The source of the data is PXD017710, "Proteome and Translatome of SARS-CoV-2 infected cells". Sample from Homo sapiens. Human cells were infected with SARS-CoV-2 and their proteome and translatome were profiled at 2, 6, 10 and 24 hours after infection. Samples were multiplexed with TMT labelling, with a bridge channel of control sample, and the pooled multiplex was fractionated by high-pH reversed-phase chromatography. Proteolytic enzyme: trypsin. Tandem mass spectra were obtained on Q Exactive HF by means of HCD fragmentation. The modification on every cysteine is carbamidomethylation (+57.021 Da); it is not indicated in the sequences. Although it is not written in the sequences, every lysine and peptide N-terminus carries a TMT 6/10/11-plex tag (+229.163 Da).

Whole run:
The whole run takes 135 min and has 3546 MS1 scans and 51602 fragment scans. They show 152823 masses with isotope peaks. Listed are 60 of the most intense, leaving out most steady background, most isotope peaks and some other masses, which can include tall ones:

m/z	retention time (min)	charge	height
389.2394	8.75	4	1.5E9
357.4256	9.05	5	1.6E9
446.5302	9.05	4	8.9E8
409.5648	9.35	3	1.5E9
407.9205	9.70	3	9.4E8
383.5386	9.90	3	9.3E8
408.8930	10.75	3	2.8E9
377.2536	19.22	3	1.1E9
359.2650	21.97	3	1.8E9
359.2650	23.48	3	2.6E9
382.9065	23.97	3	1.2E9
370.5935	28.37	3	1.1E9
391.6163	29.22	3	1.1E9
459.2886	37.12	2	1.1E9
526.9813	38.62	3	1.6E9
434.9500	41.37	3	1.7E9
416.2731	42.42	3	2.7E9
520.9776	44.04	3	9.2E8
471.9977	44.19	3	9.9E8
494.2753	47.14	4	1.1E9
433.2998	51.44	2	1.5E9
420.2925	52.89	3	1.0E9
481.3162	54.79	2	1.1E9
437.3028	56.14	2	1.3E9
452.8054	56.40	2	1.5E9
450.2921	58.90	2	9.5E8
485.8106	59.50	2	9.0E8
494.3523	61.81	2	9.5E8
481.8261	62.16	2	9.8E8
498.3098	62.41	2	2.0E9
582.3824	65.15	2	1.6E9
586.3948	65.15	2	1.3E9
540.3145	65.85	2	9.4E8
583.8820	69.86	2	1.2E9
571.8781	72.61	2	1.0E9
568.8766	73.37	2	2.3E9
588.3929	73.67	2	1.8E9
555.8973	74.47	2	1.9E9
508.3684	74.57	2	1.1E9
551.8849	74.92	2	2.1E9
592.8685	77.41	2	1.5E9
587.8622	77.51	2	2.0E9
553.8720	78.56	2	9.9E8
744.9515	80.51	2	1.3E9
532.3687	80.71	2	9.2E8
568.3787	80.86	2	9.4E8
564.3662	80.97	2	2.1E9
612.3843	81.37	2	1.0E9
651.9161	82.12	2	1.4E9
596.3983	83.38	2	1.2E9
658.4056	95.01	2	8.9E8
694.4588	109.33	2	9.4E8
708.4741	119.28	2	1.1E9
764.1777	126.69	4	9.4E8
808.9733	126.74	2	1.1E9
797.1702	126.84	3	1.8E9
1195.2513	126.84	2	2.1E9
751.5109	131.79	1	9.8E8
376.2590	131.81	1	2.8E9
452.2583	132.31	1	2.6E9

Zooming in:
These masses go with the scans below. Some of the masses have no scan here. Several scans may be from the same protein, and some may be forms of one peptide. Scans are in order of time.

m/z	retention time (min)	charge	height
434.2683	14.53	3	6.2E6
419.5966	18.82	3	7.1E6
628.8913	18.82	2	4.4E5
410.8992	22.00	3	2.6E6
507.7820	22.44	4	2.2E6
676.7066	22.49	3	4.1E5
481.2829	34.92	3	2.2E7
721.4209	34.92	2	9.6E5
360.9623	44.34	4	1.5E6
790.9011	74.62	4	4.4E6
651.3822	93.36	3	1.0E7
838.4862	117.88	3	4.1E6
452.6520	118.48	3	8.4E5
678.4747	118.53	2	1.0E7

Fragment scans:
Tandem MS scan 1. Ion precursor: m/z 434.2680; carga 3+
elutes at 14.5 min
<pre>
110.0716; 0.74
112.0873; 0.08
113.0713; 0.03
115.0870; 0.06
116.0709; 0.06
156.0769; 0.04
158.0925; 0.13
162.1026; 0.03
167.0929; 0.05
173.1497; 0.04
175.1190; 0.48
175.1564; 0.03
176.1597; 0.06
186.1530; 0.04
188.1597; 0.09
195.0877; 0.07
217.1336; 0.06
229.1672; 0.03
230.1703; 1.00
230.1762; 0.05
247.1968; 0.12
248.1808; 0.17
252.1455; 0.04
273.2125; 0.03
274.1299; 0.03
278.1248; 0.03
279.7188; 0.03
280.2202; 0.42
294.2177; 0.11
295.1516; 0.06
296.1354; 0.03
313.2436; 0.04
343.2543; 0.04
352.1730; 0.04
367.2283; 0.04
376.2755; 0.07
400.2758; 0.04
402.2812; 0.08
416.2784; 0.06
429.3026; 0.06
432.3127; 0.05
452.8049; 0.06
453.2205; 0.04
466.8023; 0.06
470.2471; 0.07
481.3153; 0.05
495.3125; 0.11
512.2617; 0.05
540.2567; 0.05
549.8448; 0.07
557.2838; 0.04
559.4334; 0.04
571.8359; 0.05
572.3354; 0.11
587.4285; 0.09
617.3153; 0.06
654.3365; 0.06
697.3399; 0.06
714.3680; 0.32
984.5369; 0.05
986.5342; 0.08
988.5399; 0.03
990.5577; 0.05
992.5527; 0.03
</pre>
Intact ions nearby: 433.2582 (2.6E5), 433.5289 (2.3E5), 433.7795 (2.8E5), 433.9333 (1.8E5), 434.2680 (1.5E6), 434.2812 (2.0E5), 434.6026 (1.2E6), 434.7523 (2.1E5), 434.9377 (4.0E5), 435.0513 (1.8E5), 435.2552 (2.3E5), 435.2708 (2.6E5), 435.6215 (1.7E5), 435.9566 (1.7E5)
Ranked matches:
* KPFTGHR, 99%
Explained peaks:
cleaved tag 230.17
immonium H 110.07
y1 175.12
y6 714.37
y1-NH3 158.09
b1²⁺ 294.22
b5²⁺ 495.31
b1 587.43
immonium R-NH3 112.09
y4 470.25
y6-NH3 697.34
y5 617.32
y2-NH3 295.15
b4²⁺ 466.80
b3²⁺ 416.28
internal PFTGH 540.26
y4-NH3 453.22
a1 559.43
y3-NH3 352.17
internal TGH-H2O 278.12
internal TGH 296.14

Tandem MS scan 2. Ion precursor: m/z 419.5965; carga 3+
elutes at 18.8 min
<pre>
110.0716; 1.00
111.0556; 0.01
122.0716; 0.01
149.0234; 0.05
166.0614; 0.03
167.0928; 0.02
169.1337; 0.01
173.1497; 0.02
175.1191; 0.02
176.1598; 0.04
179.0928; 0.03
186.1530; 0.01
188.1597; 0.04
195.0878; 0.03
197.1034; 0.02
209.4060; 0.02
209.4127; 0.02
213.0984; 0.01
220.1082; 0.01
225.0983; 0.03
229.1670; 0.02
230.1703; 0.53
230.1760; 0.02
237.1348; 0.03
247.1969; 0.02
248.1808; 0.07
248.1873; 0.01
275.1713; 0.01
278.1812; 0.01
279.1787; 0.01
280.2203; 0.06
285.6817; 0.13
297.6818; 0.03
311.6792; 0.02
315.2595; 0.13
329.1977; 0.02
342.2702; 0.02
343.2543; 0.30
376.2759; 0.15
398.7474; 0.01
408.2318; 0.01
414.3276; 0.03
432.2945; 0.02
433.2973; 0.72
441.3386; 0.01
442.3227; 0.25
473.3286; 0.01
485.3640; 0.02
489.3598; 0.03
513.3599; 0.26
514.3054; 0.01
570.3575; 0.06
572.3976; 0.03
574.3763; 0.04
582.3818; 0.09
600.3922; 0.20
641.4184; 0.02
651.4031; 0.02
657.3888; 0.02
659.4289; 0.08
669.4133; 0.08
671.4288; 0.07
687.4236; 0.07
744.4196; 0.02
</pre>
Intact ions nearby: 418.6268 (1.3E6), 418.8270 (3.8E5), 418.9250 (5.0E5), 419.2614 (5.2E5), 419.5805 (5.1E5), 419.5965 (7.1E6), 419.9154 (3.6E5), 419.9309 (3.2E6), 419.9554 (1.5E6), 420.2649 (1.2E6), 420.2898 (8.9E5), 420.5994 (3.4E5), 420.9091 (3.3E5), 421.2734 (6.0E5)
Ranked matches:
* IVASSHGK, 99%
Explained peaks:
immonium H 110.07
y2 433.30
cleaved tag 230.17
b1 343.25
b3 513.36
b2 442.32
b4 600.39
y1 376.28
y3²⁺ 285.68
a1 315.26
b4-H2O 582.38
b5-H2O 669.41
a5 659.43
b5 687.42
y3 570.36
a2 414.33
internal HG 195.09
a4 572.40
internal SH 225.10
a3 485.36
internal HG-CO 167.09
y5 744.42
y4 657.39
internal SH-CO 197.10
y4²⁺ 329.20
y6²⁺ 408.23

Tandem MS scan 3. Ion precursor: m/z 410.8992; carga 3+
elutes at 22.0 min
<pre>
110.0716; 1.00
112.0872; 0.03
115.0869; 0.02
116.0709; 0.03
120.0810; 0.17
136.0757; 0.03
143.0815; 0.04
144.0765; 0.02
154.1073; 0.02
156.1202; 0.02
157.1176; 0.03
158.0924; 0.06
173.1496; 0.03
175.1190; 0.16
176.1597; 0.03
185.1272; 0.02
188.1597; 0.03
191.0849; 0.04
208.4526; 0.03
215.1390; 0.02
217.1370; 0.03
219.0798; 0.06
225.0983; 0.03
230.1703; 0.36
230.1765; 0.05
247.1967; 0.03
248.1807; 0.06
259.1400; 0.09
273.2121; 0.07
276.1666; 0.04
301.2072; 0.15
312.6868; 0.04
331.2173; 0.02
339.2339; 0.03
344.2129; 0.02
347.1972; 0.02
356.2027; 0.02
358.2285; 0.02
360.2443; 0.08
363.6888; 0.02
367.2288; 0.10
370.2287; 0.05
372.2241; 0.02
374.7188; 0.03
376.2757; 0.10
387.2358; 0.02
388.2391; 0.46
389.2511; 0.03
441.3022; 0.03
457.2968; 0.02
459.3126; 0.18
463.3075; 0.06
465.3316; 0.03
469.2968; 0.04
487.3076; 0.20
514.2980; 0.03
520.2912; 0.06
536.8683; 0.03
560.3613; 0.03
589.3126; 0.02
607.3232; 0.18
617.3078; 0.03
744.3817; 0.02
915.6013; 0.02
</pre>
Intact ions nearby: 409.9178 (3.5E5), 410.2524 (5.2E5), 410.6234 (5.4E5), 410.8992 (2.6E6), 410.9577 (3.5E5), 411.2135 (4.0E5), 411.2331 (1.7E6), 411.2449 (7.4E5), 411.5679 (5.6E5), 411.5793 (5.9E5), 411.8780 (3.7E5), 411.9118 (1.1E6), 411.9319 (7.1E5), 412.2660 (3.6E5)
Ranked matches:
* ASVHSMITR, 99%
Explained peaks:
immonium H 110.07
b2 388.24
cleaved tag 230.17
b3 487.31
y5 607.32
a3 459.31
y1 175.12
b1 301.21
y2-NH3 259.14
a2 360.24
a1 273.21
internal SM 219.08
y4 520.29
y1-NH3 158.09
b2-H2O 370.23
b3-H2O 469.30
internal SM-CO 191.08
b4²⁺ 312.69
y2 276.17
y3 389.25
immonium R-NH3 112.09
internal HS 225.10
b5²⁺ 356.20
b5-H2O²⁺ 347.20
internal IT 215.14
y3-NH3 372.22
y6 744.38
y6-H2O²⁺ 363.69
y5-H2O 589.31

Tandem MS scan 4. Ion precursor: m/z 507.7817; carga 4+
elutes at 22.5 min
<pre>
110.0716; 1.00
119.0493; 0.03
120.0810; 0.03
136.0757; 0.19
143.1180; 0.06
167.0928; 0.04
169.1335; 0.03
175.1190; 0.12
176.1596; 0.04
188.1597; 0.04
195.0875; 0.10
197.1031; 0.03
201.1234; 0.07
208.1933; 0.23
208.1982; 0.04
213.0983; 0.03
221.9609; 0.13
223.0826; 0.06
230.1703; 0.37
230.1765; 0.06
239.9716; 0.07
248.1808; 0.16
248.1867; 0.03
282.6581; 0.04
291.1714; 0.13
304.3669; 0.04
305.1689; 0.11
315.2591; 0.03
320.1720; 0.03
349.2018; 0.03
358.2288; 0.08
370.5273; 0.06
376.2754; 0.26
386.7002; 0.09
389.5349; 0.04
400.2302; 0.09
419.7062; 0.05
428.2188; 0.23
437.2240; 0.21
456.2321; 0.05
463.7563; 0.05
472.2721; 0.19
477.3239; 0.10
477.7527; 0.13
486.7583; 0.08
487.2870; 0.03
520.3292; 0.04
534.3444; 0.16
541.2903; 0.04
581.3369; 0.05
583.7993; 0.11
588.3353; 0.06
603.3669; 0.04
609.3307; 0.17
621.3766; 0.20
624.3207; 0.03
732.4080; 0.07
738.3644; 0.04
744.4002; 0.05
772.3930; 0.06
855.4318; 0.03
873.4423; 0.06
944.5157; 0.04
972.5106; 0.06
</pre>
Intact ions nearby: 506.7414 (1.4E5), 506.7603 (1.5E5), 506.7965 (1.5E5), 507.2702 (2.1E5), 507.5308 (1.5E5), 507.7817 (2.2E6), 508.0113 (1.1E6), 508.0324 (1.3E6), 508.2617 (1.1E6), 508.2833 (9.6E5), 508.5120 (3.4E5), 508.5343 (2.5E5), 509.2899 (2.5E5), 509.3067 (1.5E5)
Ranked matches:
* QNHYTVHGLQSGTK, 99%
Explained peaks:
immonium H 110.07
cleaved tag 230.17
y1 376.28
b5-H2O²⁺ 428.22
b5²⁺ 437.22
y4 621.38
b2 472.27
immonium Y 136.08
b3 609.33
y3 534.34
b6-H2O²⁺ 477.75
b8²⁺ 583.80
b3²⁺ 305.17
internal HG 195.09
y2 477.32
b4²⁺ 386.70
b6²⁺ 486.76
b1 358.23
internal TV 201.12
y5-NH3 732.41
b4 772.39
b6 972.51
b7³⁺ 370.53
b5 873.44
a3 581.34
a4 744.40
internal HG-CO 167.09
a6 944.52
b8³⁺ 389.53
y4-H2O 603.37
b5-H2O 855.43
Apparently also in the isolation window: WATHGEPSPVNSHPQR (4+, m/z 508.01): y1 175.12, y3 400.23, b2 487.29, b3 588.34, y5 624.32, y6 738.36

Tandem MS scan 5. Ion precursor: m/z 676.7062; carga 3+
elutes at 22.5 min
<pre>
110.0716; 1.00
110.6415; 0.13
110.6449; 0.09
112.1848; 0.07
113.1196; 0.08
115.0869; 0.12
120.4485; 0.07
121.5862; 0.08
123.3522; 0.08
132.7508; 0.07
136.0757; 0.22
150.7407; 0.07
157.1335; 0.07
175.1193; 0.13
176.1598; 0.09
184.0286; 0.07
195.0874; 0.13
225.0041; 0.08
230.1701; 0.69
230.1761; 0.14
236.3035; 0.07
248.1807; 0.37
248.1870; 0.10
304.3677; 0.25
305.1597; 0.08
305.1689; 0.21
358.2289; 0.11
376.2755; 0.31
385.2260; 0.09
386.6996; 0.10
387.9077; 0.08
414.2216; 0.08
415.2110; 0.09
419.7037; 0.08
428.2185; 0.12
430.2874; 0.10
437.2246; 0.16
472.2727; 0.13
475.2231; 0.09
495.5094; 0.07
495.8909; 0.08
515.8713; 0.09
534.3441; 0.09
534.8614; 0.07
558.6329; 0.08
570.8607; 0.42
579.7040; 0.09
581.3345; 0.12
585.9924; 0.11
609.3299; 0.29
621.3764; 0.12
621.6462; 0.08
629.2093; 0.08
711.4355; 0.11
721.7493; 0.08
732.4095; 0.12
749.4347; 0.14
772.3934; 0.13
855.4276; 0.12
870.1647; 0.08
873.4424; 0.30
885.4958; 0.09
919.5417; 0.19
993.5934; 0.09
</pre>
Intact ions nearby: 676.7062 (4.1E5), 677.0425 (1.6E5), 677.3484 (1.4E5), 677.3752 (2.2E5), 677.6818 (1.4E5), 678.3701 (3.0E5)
The same neutral mass as scan 4, at another charge and at about the same time. Recurring here: that scan's b3²⁺, b4, b4²⁺, b5, b5²⁺, y1, y3 and y4.
Ranked matches:
* QNHYTVHGLQSGTK, 99%
Explained peaks:
immonium H 110.07
cleaved tag 230.17
y1 376.28
b5 873.44
b3 609.33
immonium Y 136.08
b3²⁺ 305.17
y7 919.54
b5²⁺ 437.22
y5 749.43
b2 472.27
internal HG 195.09
b4 772.39
b5-H2O 855.43
y4 621.38
y5-NH3 732.41
a3 581.33
b5-H2O²⁺ 428.22
b1 358.23
b4²⁺ 386.70
y3 534.34

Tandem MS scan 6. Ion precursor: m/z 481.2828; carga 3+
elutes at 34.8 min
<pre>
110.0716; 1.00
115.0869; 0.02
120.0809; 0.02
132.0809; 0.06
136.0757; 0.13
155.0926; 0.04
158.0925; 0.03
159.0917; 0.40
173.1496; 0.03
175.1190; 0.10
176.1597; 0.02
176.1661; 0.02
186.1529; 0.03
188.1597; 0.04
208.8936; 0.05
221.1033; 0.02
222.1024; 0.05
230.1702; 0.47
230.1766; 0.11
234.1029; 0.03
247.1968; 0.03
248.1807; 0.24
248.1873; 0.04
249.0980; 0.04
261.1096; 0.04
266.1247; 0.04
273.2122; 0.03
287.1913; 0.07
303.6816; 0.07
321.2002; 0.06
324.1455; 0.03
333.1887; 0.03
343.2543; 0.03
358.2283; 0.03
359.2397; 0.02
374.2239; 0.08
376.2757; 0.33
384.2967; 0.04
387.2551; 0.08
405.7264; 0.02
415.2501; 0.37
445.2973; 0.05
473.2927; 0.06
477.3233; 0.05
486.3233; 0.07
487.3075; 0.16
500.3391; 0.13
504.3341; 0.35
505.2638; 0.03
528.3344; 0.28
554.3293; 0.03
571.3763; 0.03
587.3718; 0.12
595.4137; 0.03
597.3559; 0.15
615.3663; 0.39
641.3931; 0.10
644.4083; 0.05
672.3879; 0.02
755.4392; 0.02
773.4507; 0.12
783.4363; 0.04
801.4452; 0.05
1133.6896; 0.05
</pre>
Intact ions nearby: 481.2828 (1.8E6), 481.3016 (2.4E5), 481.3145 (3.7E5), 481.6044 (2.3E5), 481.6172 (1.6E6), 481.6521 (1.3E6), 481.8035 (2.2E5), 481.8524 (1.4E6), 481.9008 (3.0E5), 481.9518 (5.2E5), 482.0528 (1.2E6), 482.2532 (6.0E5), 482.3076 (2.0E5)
Ranked matches:
* GQLSWHQK, 99%
Explained peaks:
immonium H 110.07
cleaved tag 230.17
immonium W 159.09
b4 615.37
b2 415.25
y2 504.33
y1 376.28
b3 528.33
y2-NH3 487.31
b4-H2O 597.36
a3 500.34
a4 587.37
a5 773.45
y3 641.39
a2 387.26
y2-H2O 486.32
b1 287.19
y3²⁺ 321.20
b5 801.45
b5-H2O 783.44
internal HQ 266.12
internal WH 324.15
y4-NH3²⁺ 405.73

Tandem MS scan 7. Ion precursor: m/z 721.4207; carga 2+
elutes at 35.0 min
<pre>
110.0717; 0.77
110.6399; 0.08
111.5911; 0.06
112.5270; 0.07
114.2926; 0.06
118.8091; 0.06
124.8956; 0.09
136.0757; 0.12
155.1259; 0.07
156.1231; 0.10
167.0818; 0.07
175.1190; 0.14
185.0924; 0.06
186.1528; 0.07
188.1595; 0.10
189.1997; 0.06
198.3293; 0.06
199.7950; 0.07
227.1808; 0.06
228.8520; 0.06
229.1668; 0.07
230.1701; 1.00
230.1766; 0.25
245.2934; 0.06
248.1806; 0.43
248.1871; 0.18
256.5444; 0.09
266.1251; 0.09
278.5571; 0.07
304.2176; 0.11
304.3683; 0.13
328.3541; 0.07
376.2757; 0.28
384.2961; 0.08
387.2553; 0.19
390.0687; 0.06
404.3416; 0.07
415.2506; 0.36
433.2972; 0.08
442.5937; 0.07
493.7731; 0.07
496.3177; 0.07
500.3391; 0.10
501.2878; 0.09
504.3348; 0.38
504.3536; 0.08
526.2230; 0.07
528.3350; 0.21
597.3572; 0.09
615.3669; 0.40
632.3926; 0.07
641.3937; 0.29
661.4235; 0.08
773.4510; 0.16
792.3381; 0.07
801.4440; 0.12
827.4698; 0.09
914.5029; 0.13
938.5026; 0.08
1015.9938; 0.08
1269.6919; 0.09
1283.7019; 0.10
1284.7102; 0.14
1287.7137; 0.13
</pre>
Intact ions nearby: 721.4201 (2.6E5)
Same neutral mass as scan 6, at another charge and at about the same time. The peaks in common include scan 6's b2, b3, b4, b5, y1, y2 and y3.
Ranked matches:
* GQLSWHQK, 99%
Explained peaks:
cleaved tag 230.17
immonium H 110.07
b4 615.37
y2 504.33
b2 415.25
y3 641.39
y1 376.28
b3 528.34
a2 387.26
a5 773.45
y5 914.50
b5 801.44
a3 500.34
y4 827.47
b4-H2O 597.36
b6 938.50

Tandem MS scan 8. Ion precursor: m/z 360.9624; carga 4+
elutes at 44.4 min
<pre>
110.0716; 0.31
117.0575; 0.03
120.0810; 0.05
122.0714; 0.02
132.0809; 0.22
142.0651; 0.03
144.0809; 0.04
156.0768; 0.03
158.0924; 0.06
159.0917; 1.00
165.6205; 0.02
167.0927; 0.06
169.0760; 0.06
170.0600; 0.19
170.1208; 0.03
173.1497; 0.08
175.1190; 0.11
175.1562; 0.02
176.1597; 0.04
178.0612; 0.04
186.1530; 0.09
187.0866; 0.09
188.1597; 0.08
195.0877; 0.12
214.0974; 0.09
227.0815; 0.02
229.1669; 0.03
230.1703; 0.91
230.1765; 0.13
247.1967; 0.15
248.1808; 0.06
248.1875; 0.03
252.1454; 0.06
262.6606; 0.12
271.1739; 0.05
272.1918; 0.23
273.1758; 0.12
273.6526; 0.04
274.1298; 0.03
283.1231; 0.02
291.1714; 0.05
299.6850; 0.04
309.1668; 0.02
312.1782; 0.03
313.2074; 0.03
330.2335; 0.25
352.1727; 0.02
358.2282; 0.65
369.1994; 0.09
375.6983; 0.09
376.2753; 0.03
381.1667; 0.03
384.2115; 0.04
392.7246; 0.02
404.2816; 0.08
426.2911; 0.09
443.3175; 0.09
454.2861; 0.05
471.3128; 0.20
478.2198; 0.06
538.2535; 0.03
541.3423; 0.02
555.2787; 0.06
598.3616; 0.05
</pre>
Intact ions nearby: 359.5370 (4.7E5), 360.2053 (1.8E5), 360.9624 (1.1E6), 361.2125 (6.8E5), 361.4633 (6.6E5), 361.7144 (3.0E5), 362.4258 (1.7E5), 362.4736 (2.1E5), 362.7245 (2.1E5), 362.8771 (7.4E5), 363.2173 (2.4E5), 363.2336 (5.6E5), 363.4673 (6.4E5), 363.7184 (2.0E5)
Ranked matches: none found

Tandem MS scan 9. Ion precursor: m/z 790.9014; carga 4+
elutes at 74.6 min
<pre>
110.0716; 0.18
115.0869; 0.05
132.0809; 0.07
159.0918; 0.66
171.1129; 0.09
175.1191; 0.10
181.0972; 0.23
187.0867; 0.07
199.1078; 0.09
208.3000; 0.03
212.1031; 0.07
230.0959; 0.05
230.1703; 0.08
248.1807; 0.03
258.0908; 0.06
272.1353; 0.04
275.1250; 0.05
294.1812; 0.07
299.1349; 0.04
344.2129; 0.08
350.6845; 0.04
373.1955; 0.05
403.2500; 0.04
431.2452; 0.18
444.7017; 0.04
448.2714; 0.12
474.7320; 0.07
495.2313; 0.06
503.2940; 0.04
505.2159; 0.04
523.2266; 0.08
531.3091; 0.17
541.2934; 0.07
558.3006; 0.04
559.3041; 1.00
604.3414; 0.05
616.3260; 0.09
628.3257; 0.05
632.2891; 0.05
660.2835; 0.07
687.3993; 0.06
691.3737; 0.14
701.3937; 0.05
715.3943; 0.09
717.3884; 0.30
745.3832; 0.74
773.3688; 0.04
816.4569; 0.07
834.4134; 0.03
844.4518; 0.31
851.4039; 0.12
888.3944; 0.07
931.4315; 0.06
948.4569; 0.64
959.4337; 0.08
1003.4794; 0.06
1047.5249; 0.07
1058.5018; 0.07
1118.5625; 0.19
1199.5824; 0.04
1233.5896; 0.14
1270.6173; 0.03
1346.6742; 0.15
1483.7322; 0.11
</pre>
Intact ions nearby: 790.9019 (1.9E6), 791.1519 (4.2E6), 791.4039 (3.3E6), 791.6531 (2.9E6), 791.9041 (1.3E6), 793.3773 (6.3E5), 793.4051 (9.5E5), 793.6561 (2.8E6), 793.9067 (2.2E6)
Ranked matches:
* NSQWVPTLPNSSHHLDAVPCSTTINR, 99%
Explained peaks:
b3 559.30
b4 745.38
immonium W 159.09
y8 948.46
b5 844.45
a4 717.39
internal PT-H2O 181.10
y10 1118.56
immonium H 110.07
b2 431.25
a3 531.31
y12 1346.67
y6 691.37
y11 1233.59
y7 851.40
y13 1483.73
y1 175.12
internal PT 199.11
internal AV 171.11
cleaved tag 230.17
b1 344.21
internal PNSSH 523.23
internal PNSSHH 660.28
b3-H2O 541.29
internal PN 212.10
y8²⁺ 474.73
y9 1047.52
a5 816.46
y8-NH3 931.43
y18²⁺ 1003.48
internal PC 258.09
y5 604.34
internal PC-CO 230.10
internal HH 275.13
a2 403.25
internal PNS 299.13
y2-NH3 272.14
y4 503.29
b21-NH3²⁺ 1270.62

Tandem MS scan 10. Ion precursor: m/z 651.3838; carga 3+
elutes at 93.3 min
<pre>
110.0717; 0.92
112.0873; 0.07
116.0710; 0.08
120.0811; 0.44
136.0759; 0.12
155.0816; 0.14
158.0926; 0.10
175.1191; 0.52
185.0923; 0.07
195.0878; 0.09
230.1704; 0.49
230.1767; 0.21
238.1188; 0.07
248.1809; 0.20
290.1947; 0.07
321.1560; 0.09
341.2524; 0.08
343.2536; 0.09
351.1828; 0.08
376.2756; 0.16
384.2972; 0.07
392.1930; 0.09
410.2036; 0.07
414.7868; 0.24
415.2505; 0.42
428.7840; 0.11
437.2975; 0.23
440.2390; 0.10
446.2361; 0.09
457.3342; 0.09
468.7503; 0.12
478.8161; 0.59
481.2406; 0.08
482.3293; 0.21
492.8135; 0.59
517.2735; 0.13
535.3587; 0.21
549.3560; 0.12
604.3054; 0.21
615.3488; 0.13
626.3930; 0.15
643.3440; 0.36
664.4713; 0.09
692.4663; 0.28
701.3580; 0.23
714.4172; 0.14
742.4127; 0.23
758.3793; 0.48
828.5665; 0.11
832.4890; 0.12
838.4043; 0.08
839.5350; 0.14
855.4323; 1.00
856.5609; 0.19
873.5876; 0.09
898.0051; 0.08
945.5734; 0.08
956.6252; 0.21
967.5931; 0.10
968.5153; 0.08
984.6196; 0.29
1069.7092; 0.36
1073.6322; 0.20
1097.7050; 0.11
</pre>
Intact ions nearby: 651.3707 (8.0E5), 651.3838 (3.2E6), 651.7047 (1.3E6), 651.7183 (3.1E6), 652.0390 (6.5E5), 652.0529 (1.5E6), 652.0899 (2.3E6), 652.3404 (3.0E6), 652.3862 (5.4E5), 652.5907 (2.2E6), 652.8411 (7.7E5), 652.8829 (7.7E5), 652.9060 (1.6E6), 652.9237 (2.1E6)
Ranked matches:
* LRPLFQLPGPSAAAER, 99%
Explained peaks:
y9 855.43
b6²⁺ 492.81
y1 175.12
cleaved tag 230.17
y8 758.38
immonium F 120.08
a7 1069.71
b6 984.62
b4-NH3 692.47
y7 701.36
b2-NH3 482.33
y6 604.31
a6 956.63
b5 856.56
b9²⁺ 626.39
b5-NH3 839.54
internal PG 155.08
y5 517.27
b7²⁺ 549.36
b5²⁺ 428.78
a5 828.57
b7 1097.71
b6-NH3 967.59
y1-NH3 158.09
b1 343.25
y4 446.24
y10 968.52
y7²⁺ 351.18
internal PGPSAA 481.24
y9-NH3 838.40
internal PGPSA 410.20
b3-NH3²⁺ 290.19
internal PS 185.09
immonium R-NH3 112.09

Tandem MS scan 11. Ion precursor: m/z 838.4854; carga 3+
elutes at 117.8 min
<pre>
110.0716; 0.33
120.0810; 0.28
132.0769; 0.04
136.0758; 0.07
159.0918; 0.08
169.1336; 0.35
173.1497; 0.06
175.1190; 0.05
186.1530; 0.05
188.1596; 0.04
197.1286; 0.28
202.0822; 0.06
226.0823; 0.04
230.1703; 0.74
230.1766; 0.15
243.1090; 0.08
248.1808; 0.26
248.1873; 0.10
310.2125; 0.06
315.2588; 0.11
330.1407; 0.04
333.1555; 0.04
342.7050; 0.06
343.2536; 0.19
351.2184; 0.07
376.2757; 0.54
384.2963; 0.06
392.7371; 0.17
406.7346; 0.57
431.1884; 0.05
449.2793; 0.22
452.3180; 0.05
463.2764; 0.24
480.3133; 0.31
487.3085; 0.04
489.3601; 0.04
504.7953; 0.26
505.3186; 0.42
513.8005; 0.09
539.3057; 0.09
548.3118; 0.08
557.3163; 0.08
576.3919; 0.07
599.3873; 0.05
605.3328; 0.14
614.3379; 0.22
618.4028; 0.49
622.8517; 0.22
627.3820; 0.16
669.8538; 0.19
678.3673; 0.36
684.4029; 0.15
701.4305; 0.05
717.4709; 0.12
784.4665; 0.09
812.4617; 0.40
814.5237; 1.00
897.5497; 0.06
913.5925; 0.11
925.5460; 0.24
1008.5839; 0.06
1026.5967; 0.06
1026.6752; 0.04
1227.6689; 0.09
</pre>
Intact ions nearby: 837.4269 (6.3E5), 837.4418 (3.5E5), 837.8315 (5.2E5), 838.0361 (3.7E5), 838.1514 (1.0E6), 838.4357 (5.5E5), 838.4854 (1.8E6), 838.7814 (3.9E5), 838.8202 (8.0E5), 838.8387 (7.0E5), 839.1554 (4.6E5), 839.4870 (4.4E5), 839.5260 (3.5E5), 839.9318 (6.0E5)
Ranked matches:
* IHFGQITSNQMLVPVIEK with an M+1 precursor, 99%
Explained peaks:
y5 814.52
cleaved tag 230.17
b5²⁺ 406.73
y1 376.28
y3 618.40
y2 505.32
b5 812.46
b10²⁺ 678.37
internal VP-CO 169.13
immonium H 110.07
b2 480.31
internal VP 197.13
immonium F 120.08
b7-H2O²⁺ 504.80
b6²⁺ 463.28
b6 925.55
b9²⁺ 614.34
b1 343.25
b10-NH3²⁺ 669.85
b3 627.38
b4 684.40
b9-H2O²⁺ 605.33
y4 717.47
a1 315.26
y6 913.59
b9 1227.67
b7²⁺ 513.80
a5 784.47
b8-H2O²⁺ 548.31
internal NQ 243.11
b8²⁺ 557.32
a6 897.55
b7-H2O 1008.58
internal SN 202.08
b7 1026.60
internal LVP 310.21
b4²⁺ 342.71
internal TSNQ 431.19
a3 599.39
a2 452.32
internal FGQ 333.16
internal SNQ 330.14
y2-H2O 487.31
y7 1026.68

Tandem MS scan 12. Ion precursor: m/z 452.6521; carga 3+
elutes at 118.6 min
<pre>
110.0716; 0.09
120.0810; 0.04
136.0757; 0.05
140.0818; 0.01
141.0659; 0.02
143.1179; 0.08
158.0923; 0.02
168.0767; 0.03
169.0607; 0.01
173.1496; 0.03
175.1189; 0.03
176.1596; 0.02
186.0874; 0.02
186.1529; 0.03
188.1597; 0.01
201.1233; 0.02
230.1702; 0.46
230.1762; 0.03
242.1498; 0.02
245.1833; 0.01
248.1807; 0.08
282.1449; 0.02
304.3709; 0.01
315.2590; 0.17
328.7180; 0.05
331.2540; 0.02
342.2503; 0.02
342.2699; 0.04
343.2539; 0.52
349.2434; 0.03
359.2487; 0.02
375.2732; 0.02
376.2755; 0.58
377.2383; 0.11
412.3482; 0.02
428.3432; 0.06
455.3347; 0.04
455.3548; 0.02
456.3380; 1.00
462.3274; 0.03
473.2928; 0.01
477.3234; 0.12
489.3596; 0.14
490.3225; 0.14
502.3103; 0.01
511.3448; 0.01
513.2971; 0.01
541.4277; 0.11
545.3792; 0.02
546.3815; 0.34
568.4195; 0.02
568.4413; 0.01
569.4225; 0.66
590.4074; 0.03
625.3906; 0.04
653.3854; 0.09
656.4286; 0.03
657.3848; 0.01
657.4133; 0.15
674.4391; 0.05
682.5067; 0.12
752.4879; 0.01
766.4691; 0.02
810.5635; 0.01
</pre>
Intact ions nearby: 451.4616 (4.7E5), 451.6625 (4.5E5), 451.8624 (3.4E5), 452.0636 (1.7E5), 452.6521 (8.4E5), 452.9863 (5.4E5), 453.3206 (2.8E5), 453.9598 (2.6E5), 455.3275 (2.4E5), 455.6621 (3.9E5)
Ranked matches:
* ILILQGLK, 99%
Explained peaks:
b2 456.34
b3 569.42
y1 376.28
b1 343.25
cleaved tag 230.17
y3 546.38
a1 315.26
y4-NH3 657.41
y2 489.36
b4 682.51
a3 541.43
a2 428.34
y4 674.44
y4-H2O 656.43
internal QG-CO 158.09
y1-NH3 359.25
internal QG 186.09
internal LQ 242.15
b5 810.56
y2²⁺ 245.18

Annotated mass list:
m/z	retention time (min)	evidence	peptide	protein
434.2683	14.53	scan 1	KPFTGHR	MID1
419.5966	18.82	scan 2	IVASSHGK	SMARCB1
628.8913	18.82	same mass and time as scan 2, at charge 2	IVASSHGK	SMARCB1
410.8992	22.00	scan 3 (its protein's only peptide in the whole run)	ASVHSMITR	TPST2 (rests on one peptide)
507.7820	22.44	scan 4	QNHYTVHGLQSGTK	MID1
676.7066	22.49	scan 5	QNHYTVHGLQSGTK	MID1
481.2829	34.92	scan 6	GQLSWHQK	SMARCB1
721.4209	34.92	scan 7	GQLSWHQK	SMARCB1
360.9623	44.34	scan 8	unknown	-
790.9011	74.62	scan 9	NSQWVPTLPNSSHHLDAVPCSTTINR	SMARCB1
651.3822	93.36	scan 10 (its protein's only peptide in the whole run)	LRPLFQLPGPSAAAER	PPP1R3G (rests on one peptide)
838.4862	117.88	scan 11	IHFGQITSNQMLVPVIEK with an M+1 precursor	WDR3
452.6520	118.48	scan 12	ILILQGLK	WDR3
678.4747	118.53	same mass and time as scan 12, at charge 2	ILILQGLK	WDR3

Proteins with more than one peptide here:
- Scans 1, 4 and 5: 2 peptides of E3 ubiquitin-protein ligase Midline-1 (MID1, O15344). These scans cover residues 154-160 and 445-458 of its 667 residues.
- Scans 2, 6, 7 and 9: 3 peptides of SWI/SNF-related matrix-associated actin-dependent regulator of chromatin subfamily B member 1 (SMARCB1, Q12824). These scans cover residues 63-70, 128-153 and 317-324 of its 385 residues.
- Scans 11 and 12: 2 peptides of WD repeat-containing protein 3 (WDR3, Q9UNX4). These scans cover residues 58-65 and 862-879 of its 943 residues.